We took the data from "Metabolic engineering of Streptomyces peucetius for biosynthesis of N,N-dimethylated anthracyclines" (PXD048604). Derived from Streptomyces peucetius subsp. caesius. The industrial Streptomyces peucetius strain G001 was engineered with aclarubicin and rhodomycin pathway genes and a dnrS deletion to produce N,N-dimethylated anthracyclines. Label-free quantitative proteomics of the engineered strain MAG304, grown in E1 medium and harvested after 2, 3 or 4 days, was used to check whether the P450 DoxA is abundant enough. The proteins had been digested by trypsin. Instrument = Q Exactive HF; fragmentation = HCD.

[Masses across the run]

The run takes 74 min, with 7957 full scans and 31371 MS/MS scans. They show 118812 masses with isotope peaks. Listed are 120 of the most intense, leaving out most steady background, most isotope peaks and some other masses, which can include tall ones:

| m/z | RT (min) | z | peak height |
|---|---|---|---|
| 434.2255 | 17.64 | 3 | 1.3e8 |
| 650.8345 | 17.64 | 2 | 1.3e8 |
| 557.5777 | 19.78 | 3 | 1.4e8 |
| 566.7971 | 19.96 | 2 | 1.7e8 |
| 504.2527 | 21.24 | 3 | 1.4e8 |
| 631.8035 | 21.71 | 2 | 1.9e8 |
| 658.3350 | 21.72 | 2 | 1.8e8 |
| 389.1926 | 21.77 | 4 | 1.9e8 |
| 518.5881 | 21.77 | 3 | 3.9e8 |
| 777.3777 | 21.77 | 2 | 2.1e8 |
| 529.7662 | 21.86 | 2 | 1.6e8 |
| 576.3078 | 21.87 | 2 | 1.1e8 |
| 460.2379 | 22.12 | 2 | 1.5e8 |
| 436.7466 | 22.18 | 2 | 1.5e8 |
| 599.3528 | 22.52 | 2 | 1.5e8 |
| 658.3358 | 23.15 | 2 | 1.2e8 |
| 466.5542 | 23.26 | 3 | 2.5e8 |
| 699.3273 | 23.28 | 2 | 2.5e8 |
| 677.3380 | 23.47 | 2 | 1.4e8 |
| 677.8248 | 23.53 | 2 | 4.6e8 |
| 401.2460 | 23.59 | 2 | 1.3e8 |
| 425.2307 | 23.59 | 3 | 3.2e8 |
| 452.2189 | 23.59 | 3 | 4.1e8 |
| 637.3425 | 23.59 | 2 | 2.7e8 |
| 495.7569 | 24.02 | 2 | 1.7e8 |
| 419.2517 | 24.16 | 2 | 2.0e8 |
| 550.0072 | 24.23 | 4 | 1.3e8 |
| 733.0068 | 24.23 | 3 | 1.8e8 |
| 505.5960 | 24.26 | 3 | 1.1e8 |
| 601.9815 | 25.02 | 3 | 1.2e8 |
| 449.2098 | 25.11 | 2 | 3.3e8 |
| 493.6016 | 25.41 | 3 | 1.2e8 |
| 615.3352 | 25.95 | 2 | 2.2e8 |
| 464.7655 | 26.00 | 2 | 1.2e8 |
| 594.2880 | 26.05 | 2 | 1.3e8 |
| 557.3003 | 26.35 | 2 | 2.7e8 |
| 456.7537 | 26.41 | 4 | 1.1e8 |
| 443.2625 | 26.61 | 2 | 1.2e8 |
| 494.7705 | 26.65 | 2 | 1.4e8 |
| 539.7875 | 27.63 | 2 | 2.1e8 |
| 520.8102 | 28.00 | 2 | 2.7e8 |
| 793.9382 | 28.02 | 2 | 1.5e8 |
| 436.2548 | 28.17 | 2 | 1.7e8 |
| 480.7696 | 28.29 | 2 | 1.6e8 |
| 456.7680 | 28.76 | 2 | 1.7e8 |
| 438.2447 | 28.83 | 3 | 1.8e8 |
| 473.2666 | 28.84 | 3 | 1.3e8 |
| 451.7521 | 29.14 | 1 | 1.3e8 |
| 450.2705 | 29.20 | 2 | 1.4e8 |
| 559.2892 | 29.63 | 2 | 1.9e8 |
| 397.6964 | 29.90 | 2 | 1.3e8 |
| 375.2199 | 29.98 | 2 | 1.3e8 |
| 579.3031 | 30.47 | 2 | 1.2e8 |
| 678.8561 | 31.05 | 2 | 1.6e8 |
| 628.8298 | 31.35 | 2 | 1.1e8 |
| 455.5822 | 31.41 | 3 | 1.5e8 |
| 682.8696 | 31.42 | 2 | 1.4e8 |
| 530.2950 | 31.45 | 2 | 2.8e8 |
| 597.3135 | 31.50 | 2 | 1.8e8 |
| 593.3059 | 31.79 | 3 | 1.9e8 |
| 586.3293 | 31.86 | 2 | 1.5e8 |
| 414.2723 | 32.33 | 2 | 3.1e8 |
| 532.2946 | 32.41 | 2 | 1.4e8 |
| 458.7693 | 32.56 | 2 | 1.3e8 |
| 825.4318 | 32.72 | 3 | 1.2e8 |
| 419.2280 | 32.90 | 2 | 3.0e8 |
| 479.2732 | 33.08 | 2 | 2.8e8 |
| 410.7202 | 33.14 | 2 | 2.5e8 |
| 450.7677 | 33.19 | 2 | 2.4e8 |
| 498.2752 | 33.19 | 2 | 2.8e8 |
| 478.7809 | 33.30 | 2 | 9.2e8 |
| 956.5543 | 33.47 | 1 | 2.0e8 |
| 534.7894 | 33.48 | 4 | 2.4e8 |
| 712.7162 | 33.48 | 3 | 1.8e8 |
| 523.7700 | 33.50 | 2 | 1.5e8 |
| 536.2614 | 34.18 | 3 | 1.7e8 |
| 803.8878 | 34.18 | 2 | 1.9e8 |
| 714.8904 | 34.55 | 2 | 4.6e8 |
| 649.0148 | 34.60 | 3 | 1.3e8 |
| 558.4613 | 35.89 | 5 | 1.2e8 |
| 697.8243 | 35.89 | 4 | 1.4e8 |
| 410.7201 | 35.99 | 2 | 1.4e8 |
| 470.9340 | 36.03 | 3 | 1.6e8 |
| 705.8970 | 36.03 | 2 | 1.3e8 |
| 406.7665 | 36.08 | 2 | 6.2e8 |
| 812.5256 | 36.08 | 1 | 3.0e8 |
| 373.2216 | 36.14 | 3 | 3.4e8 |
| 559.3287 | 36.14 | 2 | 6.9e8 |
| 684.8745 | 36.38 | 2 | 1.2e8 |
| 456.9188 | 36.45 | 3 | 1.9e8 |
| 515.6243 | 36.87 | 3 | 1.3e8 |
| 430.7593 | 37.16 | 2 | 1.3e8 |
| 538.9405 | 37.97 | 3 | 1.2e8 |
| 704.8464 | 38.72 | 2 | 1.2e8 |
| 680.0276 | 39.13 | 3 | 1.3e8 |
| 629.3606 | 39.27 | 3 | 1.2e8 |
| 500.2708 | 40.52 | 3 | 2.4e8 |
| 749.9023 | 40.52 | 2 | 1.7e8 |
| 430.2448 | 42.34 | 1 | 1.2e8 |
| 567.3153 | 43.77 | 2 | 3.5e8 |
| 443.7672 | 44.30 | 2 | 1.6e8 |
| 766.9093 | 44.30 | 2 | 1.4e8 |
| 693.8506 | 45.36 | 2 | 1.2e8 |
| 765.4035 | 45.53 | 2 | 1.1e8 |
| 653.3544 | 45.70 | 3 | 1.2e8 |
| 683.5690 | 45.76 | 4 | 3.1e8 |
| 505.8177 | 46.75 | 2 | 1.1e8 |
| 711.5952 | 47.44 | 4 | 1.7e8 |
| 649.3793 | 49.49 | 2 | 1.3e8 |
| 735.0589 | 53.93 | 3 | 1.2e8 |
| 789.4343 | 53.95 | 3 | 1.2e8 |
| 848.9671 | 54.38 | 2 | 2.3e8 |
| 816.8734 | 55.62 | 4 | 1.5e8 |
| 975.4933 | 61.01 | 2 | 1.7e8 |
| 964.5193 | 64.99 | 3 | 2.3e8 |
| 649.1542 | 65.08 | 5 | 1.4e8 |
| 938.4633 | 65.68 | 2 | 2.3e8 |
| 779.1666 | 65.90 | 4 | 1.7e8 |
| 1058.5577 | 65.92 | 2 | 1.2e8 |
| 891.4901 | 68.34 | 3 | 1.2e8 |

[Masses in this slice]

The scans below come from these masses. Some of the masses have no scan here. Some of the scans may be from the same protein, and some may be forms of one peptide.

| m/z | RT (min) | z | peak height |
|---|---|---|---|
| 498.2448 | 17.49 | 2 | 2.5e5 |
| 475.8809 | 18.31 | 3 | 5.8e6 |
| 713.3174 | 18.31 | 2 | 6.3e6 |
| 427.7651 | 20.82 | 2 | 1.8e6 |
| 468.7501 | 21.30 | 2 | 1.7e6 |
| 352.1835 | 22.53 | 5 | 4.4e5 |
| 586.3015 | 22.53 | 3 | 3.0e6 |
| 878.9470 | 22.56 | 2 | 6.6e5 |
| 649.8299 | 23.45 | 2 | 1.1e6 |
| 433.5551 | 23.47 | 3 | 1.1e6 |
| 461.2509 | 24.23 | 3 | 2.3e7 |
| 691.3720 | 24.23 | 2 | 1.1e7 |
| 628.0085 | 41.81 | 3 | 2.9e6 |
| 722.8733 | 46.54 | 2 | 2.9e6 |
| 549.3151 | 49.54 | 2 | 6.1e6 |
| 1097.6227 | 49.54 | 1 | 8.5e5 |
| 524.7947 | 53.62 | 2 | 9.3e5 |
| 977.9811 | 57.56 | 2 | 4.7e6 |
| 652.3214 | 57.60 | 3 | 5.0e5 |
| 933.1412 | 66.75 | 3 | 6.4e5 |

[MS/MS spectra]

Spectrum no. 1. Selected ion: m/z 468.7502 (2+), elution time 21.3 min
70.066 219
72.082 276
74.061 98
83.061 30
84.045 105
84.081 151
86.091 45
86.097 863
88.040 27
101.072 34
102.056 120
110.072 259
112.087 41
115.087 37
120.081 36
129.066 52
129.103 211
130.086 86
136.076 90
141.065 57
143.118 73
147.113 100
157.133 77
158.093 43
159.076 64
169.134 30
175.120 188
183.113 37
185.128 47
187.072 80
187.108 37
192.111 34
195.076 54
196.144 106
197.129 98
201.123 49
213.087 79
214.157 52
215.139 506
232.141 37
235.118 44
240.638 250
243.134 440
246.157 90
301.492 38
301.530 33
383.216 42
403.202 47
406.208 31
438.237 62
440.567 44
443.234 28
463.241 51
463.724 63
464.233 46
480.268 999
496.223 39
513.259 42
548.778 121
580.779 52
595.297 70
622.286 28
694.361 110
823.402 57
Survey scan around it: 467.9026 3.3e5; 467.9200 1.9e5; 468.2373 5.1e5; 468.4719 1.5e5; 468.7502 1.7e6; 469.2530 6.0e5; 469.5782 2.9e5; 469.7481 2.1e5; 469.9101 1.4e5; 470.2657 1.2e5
Match: LEVDPHAR
Reliability: secure
Alternatives: none
Peaks accounted for: 70.066: imm(P), 72.082: imm(V), 84.045: imm(E-H2O), 86.097: imm(L/I), 88.040: imm(D), 102.056: imm(E), 110.072: imm(H), 112.087: imm(R-NH3), 158.093: y1-NH3, 175.120: y1, 213.087: int(DP), 215.139: a2, 235.118: int(PH), 240.638: y4²⁺, 243.134: b2, 246.157: y2, 383.216: y3, 403.202: y7-H2O²⁺, 463.241: y4-NH3, 480.268: y4, 595.297: y5, 694.361: y6, 823.402: y7

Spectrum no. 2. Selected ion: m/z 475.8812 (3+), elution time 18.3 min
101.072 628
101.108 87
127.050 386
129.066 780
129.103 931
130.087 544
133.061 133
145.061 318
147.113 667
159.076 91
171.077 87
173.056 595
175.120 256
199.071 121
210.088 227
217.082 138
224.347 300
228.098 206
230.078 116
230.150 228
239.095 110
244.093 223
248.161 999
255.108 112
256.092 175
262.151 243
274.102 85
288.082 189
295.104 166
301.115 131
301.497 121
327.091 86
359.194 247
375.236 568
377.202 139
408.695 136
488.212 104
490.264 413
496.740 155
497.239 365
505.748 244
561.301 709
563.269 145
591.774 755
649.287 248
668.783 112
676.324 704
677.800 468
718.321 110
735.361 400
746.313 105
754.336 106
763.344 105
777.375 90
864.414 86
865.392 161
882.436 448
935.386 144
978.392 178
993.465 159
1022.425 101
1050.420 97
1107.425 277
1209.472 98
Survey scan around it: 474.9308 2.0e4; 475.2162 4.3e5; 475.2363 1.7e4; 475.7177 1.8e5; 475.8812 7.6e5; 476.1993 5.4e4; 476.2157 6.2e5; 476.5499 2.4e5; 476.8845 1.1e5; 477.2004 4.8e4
Match: AGDGDQFSRDETK
Reliability: secure
Alternatives: none
Peaks accounted for: 101.072: a2, 101.108: imm(K), 129.066: b2, 129.103: y1-H2O, 130.087: y1-NH3, 145.061: int(GD-CO), 147.113: y1, 173.056: int(GD), 230.078: int(GDG), 230.150: y2-H2O, 244.093: b3, 248.161: y2, 288.082: int(DGD), 301.115: b4, 359.194: y3-H2O, 377.202: y3, 488.212: int(SRDE), 496.740: y8-H2O²⁺, 497.239: y8-NH3²⁺, 505.748: y8²⁺, 563.269: y9²⁺, 591.774: y10²⁺, 649.287: y11²⁺, 677.800: y12²⁺, 735.361: y6, 864.414: y7-H2O, 882.436: y7, 993.465: y8-NH3

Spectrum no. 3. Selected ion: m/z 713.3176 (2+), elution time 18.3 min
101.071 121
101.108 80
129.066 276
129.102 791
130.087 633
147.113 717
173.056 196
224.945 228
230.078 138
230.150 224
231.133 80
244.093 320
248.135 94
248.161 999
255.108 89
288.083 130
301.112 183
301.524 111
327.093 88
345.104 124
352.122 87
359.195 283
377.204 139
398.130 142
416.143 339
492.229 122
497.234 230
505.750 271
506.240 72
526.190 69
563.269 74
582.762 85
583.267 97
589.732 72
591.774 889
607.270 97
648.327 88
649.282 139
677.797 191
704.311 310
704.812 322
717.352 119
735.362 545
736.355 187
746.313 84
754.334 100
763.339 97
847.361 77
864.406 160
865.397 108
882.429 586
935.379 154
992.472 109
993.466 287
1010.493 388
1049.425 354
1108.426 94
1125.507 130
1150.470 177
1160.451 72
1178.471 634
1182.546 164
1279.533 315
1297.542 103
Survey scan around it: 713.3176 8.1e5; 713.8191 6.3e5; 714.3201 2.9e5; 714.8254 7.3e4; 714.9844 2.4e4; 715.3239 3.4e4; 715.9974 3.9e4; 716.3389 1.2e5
Same neutral mass as scan 2, in a different charge state and at about the same time. Shared peaks include scan 2's y3, y6, y7, y8²⁺, y9²⁺, y10²⁺, y11²⁺ and y12²⁺.
Match: AGDGDQFSRDETK
Reliability: secure
Alternatives: none
Peaks accounted for: 101.071: a2, 101.108: imm(K), 129.066: b2, 129.102: y1-H2O, 130.087: y1-NH3, 147.113: y1, 173.056: int(GD), 230.078: int(GDG), 230.150: y2-H2O, 231.133: y2-NH3, 244.093: b3, 248.161: y2, 288.083: int(DGD), 301.112: b4, 345.104: int(GDGD), 359.195: y3-H2O, 377.204: y3, 398.130: b5-H2O, 416.143: b5, 492.229: y4, 497.234: y8-NH3²⁺, 505.750: y8²⁺, 506.240: int(FSRD), 526.190: b6-H2O, 563.269: y9²⁺, 582.762: y10-H2O²⁺, 583.267: y10-NH3²⁺, 589.732: b11²⁺, 591.774: y10²⁺, 648.327: y5, 649.282: y11²⁺, 677.797: y12²⁺, 704.311: parent-H2O²⁺, 704.812: parent-NH3²⁺, 717.352: y6-H2O, 735.362: y6, 864.406: y7-H2O, 865.397: y7-NH3, 882.429: y7, 992.472: y8-H2O, 993.466: y8-NH3, 1010.493: y8, 1049.425: b10, 1125.507: y9, 1150.470: a11, 1160.451: b11-H2O, 1178.471: b11, 1182.546: y10, 1279.533: b12, 1297.542: y11

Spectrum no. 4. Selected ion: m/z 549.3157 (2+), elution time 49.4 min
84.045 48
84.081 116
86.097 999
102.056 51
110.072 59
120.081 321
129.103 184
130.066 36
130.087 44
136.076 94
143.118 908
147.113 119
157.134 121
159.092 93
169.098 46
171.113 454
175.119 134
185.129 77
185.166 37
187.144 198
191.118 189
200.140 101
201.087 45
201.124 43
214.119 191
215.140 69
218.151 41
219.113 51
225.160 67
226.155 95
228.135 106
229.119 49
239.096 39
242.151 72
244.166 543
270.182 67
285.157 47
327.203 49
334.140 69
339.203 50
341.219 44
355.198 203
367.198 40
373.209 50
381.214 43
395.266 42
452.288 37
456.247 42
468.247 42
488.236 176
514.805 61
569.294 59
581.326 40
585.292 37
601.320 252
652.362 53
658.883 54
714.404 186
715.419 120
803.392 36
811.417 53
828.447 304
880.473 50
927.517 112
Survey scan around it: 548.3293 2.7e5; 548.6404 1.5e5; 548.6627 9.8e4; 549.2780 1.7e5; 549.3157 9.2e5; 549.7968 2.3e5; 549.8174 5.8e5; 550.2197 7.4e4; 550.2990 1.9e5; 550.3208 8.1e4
Match: GLVNLLDEPK
Reliability: secure
Alternatives: none
Peaks accounted for: 84.045: imm(E-H2O), 84.081: imm(K-NH3), 86.097: imm(L/I), 102.056: imm(E), 129.103: y1-H2O, 130.087: y1-NH3, 143.118: a2, 147.113: y1, 171.113: b2, 200.140: int(NL-CO), 201.124: int(LD-CO), 214.119: int(VN), 226.155: y2-H2O, 228.135: int(NL), 229.119: int(LD), 244.166: y2, 270.182: b3, 327.203: int(LVN), 341.219: int(NLL), 355.198: y3-H2O, 367.198: b4-NH3, 373.209: y3, 456.247: int(NLLD), 488.236: y4, 601.320: y5, 714.404: y6, 811.417: y7-NH3, 828.447: y7, 927.517: y8
Another precursor seems to contribute: AFDLALSYAK/2 at m/z 549.80, with 218.151: y2, 219.113: b2, 334.140: b3, 381.214: y3, 468.247: y4, 880.473: y8

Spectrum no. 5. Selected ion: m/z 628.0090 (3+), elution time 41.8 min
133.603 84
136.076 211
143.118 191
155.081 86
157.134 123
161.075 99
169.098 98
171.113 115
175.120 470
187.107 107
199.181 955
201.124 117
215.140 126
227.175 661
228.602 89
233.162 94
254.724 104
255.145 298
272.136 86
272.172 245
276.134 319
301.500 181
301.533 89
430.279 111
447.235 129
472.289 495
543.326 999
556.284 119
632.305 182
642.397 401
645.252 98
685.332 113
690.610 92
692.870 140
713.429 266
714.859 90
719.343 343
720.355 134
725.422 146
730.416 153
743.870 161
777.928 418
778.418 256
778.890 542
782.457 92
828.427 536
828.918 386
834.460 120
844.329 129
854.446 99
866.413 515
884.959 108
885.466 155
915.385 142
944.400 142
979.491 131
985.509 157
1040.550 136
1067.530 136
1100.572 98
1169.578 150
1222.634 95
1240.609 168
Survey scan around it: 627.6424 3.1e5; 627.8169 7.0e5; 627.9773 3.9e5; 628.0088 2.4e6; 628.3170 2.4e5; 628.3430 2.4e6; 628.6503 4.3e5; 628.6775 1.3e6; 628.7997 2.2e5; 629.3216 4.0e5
Match: LLVAGRGDEEEAVASLPR
Reliability: secure
Alternatives: none
Peaks accounted for: 143.118: int(VA-CO), 171.113: int(VA), 175.120: y1, 199.181: a2, 201.124: int(SL), 227.175: b2, 255.145: y2-NH3, 272.172: y2, 472.289: y4, 543.326: y5, 642.397: y6, 713.429: y7, 714.859: y13²⁺, 778.890: y15²⁺, 782.457: b8, 828.427: y16²⁺, 854.446: b17²⁺, 884.959: y17²⁺, 885.466: y17²⁺ 13C, 1040.550: b10, 1100.572: y10, 1169.578: b11, 1240.609: b12

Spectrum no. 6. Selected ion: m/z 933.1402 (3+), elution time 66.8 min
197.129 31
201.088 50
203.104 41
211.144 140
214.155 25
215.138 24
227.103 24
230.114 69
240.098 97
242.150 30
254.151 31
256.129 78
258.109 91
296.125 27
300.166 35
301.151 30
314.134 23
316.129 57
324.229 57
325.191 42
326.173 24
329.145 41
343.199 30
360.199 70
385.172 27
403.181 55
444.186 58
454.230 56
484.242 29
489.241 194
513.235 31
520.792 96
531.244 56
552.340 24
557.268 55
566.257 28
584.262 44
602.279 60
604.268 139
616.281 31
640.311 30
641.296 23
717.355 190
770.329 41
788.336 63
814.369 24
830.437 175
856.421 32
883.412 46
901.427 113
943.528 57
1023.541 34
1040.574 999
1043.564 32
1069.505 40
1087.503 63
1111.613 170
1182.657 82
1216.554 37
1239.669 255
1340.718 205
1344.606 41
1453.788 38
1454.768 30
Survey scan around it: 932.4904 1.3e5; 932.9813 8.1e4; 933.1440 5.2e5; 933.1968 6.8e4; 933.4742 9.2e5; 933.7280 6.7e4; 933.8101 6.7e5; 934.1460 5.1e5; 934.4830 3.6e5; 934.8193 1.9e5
Match: unidentified

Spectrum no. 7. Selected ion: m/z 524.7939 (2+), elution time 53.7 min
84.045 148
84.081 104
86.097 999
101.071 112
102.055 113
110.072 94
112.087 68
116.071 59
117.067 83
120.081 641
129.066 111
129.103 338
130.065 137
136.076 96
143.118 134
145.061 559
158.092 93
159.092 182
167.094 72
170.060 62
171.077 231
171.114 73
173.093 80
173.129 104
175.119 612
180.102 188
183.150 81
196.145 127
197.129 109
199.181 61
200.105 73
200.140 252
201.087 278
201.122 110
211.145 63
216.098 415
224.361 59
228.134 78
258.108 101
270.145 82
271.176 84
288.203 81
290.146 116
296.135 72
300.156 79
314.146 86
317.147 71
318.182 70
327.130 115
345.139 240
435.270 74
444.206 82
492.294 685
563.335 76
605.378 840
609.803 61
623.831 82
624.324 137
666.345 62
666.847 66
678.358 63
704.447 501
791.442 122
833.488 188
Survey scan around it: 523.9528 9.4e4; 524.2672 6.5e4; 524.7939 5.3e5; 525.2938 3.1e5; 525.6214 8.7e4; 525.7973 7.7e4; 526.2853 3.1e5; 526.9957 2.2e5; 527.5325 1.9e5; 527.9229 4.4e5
Match: SGAEVLGFLR
Reliability: secure
Alternatives: none
Peaks accounted for: 84.045: imm(E-H2O), 86.097: imm(L/I), 101.071: int(GA-CO), 102.055: imm(E), 112.087: imm(R-NH3), 117.067: a2, 120.081: imm(F), 129.066: int(GA), 143.118: int(LG-CO), 145.061: b2, 158.092: y1-NH3, 171.114: int(LG), 173.093: int(AE-CO), 175.119: y1, 201.087: int(AE), 216.098: b3, 258.108: int(GAE), 271.176: y2-NH3, 288.203: y2, 300.156: int(AEV), 317.147: a4, 318.182: int(LGF), 327.130: b4-H2O, 345.139: b4, 435.270: y3, 444.206: b5, 492.294: y4, 605.378: y5, 704.447: y6, 833.488: y7

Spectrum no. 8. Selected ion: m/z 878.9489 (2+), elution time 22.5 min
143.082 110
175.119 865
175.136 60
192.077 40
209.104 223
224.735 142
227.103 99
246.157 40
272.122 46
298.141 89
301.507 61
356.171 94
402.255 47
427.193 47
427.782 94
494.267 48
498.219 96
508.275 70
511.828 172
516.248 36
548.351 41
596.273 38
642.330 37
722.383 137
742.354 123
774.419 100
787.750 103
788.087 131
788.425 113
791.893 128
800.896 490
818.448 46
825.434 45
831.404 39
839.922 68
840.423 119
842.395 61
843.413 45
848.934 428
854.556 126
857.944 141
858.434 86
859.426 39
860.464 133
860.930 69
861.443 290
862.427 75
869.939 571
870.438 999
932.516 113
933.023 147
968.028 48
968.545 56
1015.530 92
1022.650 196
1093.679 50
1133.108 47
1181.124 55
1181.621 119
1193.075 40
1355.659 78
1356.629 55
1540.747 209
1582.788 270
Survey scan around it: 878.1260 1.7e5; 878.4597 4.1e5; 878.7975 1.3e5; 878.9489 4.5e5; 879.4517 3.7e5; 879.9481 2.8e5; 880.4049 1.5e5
Match: AHFASLDAQREEARR
Reliability: probable
Alternatives: none
Peaks accounted for: 175.119: y1, 209.104: b2, 356.171: b3, 402.255: y3, 508.275: y8²⁺, 642.330: y5-H2O, 742.354: b7, 791.893: b14²⁺, 843.413: y14²⁺, 869.939: parent-H2O²⁺, 870.438: parent-NH3²⁺, 1015.530: y8, 1355.659: b12, 1582.788: b14

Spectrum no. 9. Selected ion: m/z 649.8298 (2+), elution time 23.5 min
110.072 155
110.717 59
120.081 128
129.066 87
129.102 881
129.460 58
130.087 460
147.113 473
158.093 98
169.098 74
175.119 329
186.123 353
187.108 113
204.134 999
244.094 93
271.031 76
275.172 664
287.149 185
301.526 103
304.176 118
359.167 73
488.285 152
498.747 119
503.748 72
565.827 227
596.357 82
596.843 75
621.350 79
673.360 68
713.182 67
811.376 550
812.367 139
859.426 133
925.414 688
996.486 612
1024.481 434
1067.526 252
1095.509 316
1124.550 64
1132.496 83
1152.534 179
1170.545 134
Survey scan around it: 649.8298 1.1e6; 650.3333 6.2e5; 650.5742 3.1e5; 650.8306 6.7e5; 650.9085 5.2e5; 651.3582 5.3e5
Match: FRYQTDGGVAGK
Reliability: secure
Alternatives: none
Peaks accounted for: 120.081: imm(F), 129.066: int(AG), 129.102: y1-H2O, 130.087: y1-NH3, 147.113: y1, 186.123: y2-H2O, 187.108: y2-NH3, 204.134: y2, 275.172: y3, 287.149: b2-NH3, 304.176: b2, 488.285: y6, 503.748: b9-H2O²⁺, 811.376: b6, 925.414: b8, 996.486: a9, 1024.481: b9, 1067.526: a10, 1095.509: b10, 1124.550: a11, 1152.534: b11

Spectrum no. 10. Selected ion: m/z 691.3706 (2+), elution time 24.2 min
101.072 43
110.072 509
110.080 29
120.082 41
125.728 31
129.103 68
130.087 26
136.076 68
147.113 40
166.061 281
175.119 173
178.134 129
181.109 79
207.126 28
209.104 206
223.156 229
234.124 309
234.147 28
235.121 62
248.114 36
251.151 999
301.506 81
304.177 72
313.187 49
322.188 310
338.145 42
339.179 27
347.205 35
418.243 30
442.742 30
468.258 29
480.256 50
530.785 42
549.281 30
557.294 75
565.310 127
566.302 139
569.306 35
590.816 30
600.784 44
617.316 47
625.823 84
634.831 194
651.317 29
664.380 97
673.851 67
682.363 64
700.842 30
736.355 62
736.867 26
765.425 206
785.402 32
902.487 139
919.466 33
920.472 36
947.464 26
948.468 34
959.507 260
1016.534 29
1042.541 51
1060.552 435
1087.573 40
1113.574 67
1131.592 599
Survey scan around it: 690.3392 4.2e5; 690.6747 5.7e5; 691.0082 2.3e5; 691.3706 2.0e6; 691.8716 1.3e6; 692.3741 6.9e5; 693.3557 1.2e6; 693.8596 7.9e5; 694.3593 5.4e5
Match: LHATGHTVFATAR
Reliability: secure
Alternatives: none
Peaks accounted for: 110.072: imm(H), 120.082: imm(F), 175.119: y1, 181.109: int(HA-CO), 209.104: int(HA), 223.156: a2, 251.151: b2, 304.177: b3-H2O, 322.188: b3, 347.205: y3, 418.243: y4, 442.742: y8-H2O²⁺, 480.256: b5, 530.785: y10²⁺, 557.294: y11-H2O²⁺, 565.310: y5, 566.302: y11²⁺, 617.316: b6, 625.823: y12-H2O²⁺, 634.831: y12²⁺, 664.380: y6, 682.363: parent-H2O²⁺, 765.425: y7, 902.487: y8, 959.507: y9, 1042.541: y10-H2O, 1060.552: y10, 1113.574: y11-H2O, 1131.592: y11

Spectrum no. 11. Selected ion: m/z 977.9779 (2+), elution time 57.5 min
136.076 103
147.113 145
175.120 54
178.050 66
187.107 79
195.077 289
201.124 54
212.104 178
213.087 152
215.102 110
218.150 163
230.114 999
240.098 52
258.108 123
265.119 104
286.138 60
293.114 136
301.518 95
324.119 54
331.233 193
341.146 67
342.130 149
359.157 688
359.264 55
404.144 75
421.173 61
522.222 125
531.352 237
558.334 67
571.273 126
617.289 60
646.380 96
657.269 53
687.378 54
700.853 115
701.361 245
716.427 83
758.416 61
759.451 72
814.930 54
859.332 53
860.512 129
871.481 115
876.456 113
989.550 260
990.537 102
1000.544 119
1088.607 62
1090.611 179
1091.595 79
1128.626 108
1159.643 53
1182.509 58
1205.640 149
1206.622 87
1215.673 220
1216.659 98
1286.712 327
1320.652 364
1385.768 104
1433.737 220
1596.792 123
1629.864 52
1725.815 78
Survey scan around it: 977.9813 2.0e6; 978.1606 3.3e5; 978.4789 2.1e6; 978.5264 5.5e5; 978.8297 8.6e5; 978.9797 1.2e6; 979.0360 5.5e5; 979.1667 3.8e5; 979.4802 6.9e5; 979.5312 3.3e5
Match: TQEYLDDTETLDSILAK
Reliability: secure
Alternatives: none
Peaks accounted for: 136.076: imm(Y), 147.113: y1, 201.124: y2-NH3, 212.104: b2-H2O, 213.087: b2-NH3, 218.150: y2, 230.114: b2, 240.098: int(QE-H2O), 258.108: int(QE), 265.119: int(EY-CO), 293.114: int(EY), 331.233: y3, 341.146: b3-H2O, 342.130: b3-NH3, 359.157: b3, 421.173: int(QEY), 522.222: b4, 531.352: y5, 617.289: b5-H2O, 646.380: y6, 759.451: y7, 860.512: y8, 989.550: y9, 1090.611: y10, 1205.640: y11, 1320.652: y12, 1433.737: y13, 1596.792: y14
Another precursor seems to contribute: DVLGDAVASKELAEAAGLAR/2 at m/z 978.53, with 175.120: y1, 215.102: b2, 558.334: y6, 571.273: b6, 687.378: y7, 758.416: y8, 1000.544: y10, 1215.673: y12, 1286.712: y13, 1385.768: y14

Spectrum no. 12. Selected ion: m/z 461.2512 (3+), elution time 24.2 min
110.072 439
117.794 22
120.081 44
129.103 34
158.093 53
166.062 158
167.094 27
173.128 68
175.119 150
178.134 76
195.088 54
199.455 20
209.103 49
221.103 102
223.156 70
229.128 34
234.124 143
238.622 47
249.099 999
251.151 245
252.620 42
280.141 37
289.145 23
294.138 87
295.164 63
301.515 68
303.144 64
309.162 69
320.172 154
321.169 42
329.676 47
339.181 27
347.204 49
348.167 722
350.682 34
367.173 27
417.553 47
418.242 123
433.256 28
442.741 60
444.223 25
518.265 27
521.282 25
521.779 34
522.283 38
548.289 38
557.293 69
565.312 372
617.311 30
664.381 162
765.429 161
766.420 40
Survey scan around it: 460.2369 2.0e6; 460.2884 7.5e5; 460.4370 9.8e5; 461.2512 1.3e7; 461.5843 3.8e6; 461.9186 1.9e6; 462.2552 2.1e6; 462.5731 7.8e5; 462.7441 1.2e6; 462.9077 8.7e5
Same neutral mass as scan 10, in a different charge state and at about the same time. Shared peaks include that scan's b2, b6, y1, y3, y4, y5, y6 and y7.
Match: LHATGHTVFATAR
Reliability: secure
Alternatives: none
Peaks accounted for: 110.072: imm(H), 120.081: imm(F), 158.093: y1-NH3, 175.119: y1, 223.156: a2, 229.128: y2-NH3, 251.151: b2, 309.162: b6²⁺, 347.204: y3, 350.682: b7-H2O²⁺, 367.173: int(HATG), 418.242: y4, 442.741: y8-H2O²⁺, 521.779: y10-H2O²⁺, 522.283: y10-H2O²⁺ 13C, 548.289: y5-NH3, 557.293: y11-H2O²⁺, 565.312: y5, 617.311: b6, 664.381: y6, 765.429: y7

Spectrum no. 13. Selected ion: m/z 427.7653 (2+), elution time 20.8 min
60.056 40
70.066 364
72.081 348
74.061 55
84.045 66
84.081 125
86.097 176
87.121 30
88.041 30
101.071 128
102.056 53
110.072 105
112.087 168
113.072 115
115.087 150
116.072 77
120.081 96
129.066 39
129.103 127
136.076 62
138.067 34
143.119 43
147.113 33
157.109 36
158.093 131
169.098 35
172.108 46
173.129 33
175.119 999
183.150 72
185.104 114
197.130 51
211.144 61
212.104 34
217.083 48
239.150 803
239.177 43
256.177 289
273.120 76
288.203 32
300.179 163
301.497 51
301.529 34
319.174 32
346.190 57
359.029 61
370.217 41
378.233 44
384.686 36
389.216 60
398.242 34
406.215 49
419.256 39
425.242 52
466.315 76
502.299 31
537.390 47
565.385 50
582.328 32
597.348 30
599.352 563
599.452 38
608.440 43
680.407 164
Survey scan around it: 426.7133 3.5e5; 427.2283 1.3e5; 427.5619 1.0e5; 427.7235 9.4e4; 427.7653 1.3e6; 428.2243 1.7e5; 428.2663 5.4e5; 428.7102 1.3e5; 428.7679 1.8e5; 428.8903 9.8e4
Match: VRPIVDR
Reliability: probable
Alternatives: none
Peaks accounted for: 70.066: imm(P), 72.081: imm(V), 86.097: imm(L/I), 88.041: imm(D), 112.087: imm(R-NH3), 157.109: y1-H2O, 158.093: y1-NH3, 175.119: y1, 183.150: int(PI-CO), 211.144: int(PI), 239.150: b2-NH3, 256.177: b2, 273.120: y2-NH3, 300.179: y5²⁺, 378.233: y6²⁺, 389.216: y3, 419.256: parent-NH3²⁺, 425.242: int(PIVD), 466.315: b4, 502.299: y4, 537.390: a5, 565.385: b5, 582.328: y5-NH3, 599.352: y5, 680.407: b6

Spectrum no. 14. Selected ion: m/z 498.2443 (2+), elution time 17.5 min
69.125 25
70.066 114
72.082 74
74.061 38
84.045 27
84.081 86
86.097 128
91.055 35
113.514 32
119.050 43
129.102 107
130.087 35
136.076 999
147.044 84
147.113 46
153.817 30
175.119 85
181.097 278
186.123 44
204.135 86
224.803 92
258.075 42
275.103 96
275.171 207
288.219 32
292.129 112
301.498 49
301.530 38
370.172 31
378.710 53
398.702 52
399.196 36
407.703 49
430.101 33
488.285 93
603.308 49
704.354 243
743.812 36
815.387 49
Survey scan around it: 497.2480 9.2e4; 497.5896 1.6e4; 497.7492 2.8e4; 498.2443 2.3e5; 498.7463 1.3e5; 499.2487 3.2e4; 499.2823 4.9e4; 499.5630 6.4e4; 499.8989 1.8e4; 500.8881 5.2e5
Relative to scan 9, the neutral mass is about 303.17 Da lighter. Recurring here: that scan's y1, y2, y3 and y6.
Match: YQTDGGVAGK
Reliability: secure
Alternatives: none
Peaks accounted for: 72.082: imm(V), 74.061: imm(T), 84.045: imm(Q-NH3), 84.081: imm(K-NH3), 129.102: y1-H2O, 130.087: y1-NH3, 136.076: imm(Y), 147.113: y1, 186.123: y2-H2O, 204.135: y2, 275.103: b2-NH3, 275.171: y3, 292.129: b2, 407.703: y9-H2O²⁺, 488.285: y6, 603.308: y7, 704.354: y8, 815.387: y9-NH3

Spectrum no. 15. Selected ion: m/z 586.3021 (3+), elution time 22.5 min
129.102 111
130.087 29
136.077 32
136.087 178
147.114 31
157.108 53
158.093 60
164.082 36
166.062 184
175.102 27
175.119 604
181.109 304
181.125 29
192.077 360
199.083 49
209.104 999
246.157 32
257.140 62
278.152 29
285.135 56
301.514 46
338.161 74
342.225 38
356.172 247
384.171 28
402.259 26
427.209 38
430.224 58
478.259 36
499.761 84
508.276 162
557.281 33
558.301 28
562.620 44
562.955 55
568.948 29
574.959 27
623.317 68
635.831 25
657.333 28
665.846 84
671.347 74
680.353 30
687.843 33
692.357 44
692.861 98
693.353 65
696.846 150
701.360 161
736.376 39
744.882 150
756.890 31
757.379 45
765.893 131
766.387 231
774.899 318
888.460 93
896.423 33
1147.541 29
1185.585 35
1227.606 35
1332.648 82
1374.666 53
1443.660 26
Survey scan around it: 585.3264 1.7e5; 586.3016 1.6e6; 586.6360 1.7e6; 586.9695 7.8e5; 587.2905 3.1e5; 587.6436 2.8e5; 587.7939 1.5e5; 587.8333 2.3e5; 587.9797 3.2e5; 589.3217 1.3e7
Same neutral mass as scan 8, in a different charge state and at about the same time. Recurring here: scan 8's b2, b3, y1, y3 and y8²⁺.
Match: AHFASLDAQREEARR
Reliability: probable
Alternatives: none
Peaks accounted for: 157.108: y1-H2O, 158.093: y1-NH3, 175.119: y1, 181.109: a2, 209.104: b2, 257.140: int(HF-CO), 285.135: int(HF), 338.161: b3-H2O, 356.172: b3, 402.259: y3, 427.209: b4, 499.761: y8-NH3²⁺, 508.276: y8²⁺, 557.281: y9-NH3²⁺, 562.620: y14³⁺, 562.955: y14³⁺ 13C, 657.333: y11-NH3²⁺, 665.846: y11²⁺, 692.357: y12-H2O²⁺, 701.360: y12²⁺, 765.893: y13-H2O²⁺, 766.387: y13-NH3²⁺, 774.899: y13²⁺

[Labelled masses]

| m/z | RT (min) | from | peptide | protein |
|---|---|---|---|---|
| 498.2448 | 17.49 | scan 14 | YQTDGGVAGK | Immune inhibitor A (A0ABY6I6I0) |
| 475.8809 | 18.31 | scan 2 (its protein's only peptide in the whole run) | AGDGDQFSRDETK | LPXTG cell wall anchor domain-containing protein (A0ABY6I0D8) (rests on one peptide) |
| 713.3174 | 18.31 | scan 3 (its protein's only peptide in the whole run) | AGDGDQFSRDETK | LPXTG cell wall anchor domain-containing protein (A0ABY6I0D8) (rests on one peptide) |
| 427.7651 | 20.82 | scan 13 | VRPIVDR | - |
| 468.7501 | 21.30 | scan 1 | LEVDPHAR | - |
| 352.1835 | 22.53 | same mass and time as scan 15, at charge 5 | AHFASLDAQREEARR | - |
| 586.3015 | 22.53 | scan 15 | AHFASLDAQREEARR | - |
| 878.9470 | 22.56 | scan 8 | AHFASLDAQREEARR | - |
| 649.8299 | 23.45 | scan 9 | FRYQTDGGVAGK | Immune inhibitor A (A0ABY6I6I0) |
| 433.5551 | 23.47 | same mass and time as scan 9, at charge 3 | FRYQTDGGVAGK | Immune inhibitor A (A0ABY6I6I0) |
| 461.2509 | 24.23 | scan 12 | LHATGHTVFATAR | - |
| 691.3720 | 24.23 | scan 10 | LHATGHTVFATAR | - |
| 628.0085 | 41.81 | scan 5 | LLVAGRGDEEEAVASLPR | - |
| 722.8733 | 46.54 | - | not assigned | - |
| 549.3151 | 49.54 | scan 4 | GLVNLLDEPK | trpS |
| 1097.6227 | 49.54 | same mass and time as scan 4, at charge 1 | GLVNLLDEPK | trpS |
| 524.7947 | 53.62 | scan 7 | SGAEVLGFLR | ABC transporter ATP-binding protein (A0ABY6I695) |
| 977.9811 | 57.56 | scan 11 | TQEYLDDTETLDSILAK | trpS |
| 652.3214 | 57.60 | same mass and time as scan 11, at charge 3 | TQEYLDDTETLDSILAK | trpS |
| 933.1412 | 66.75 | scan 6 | not assigned | - |

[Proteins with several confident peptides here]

- Scans 4 and 11: 2 peptides of Tryptophan--tRNA ligase (trpS, A0ABY6IDD5). These scans cover residues 209-218 and 294-310 of its 337 residues.
- Scans 9 and 14: 2 peptides of Immune inhibitor A (OGH68_13245, A0ABY6I6I0). These scans cover residues 579-590 of its 805 residues.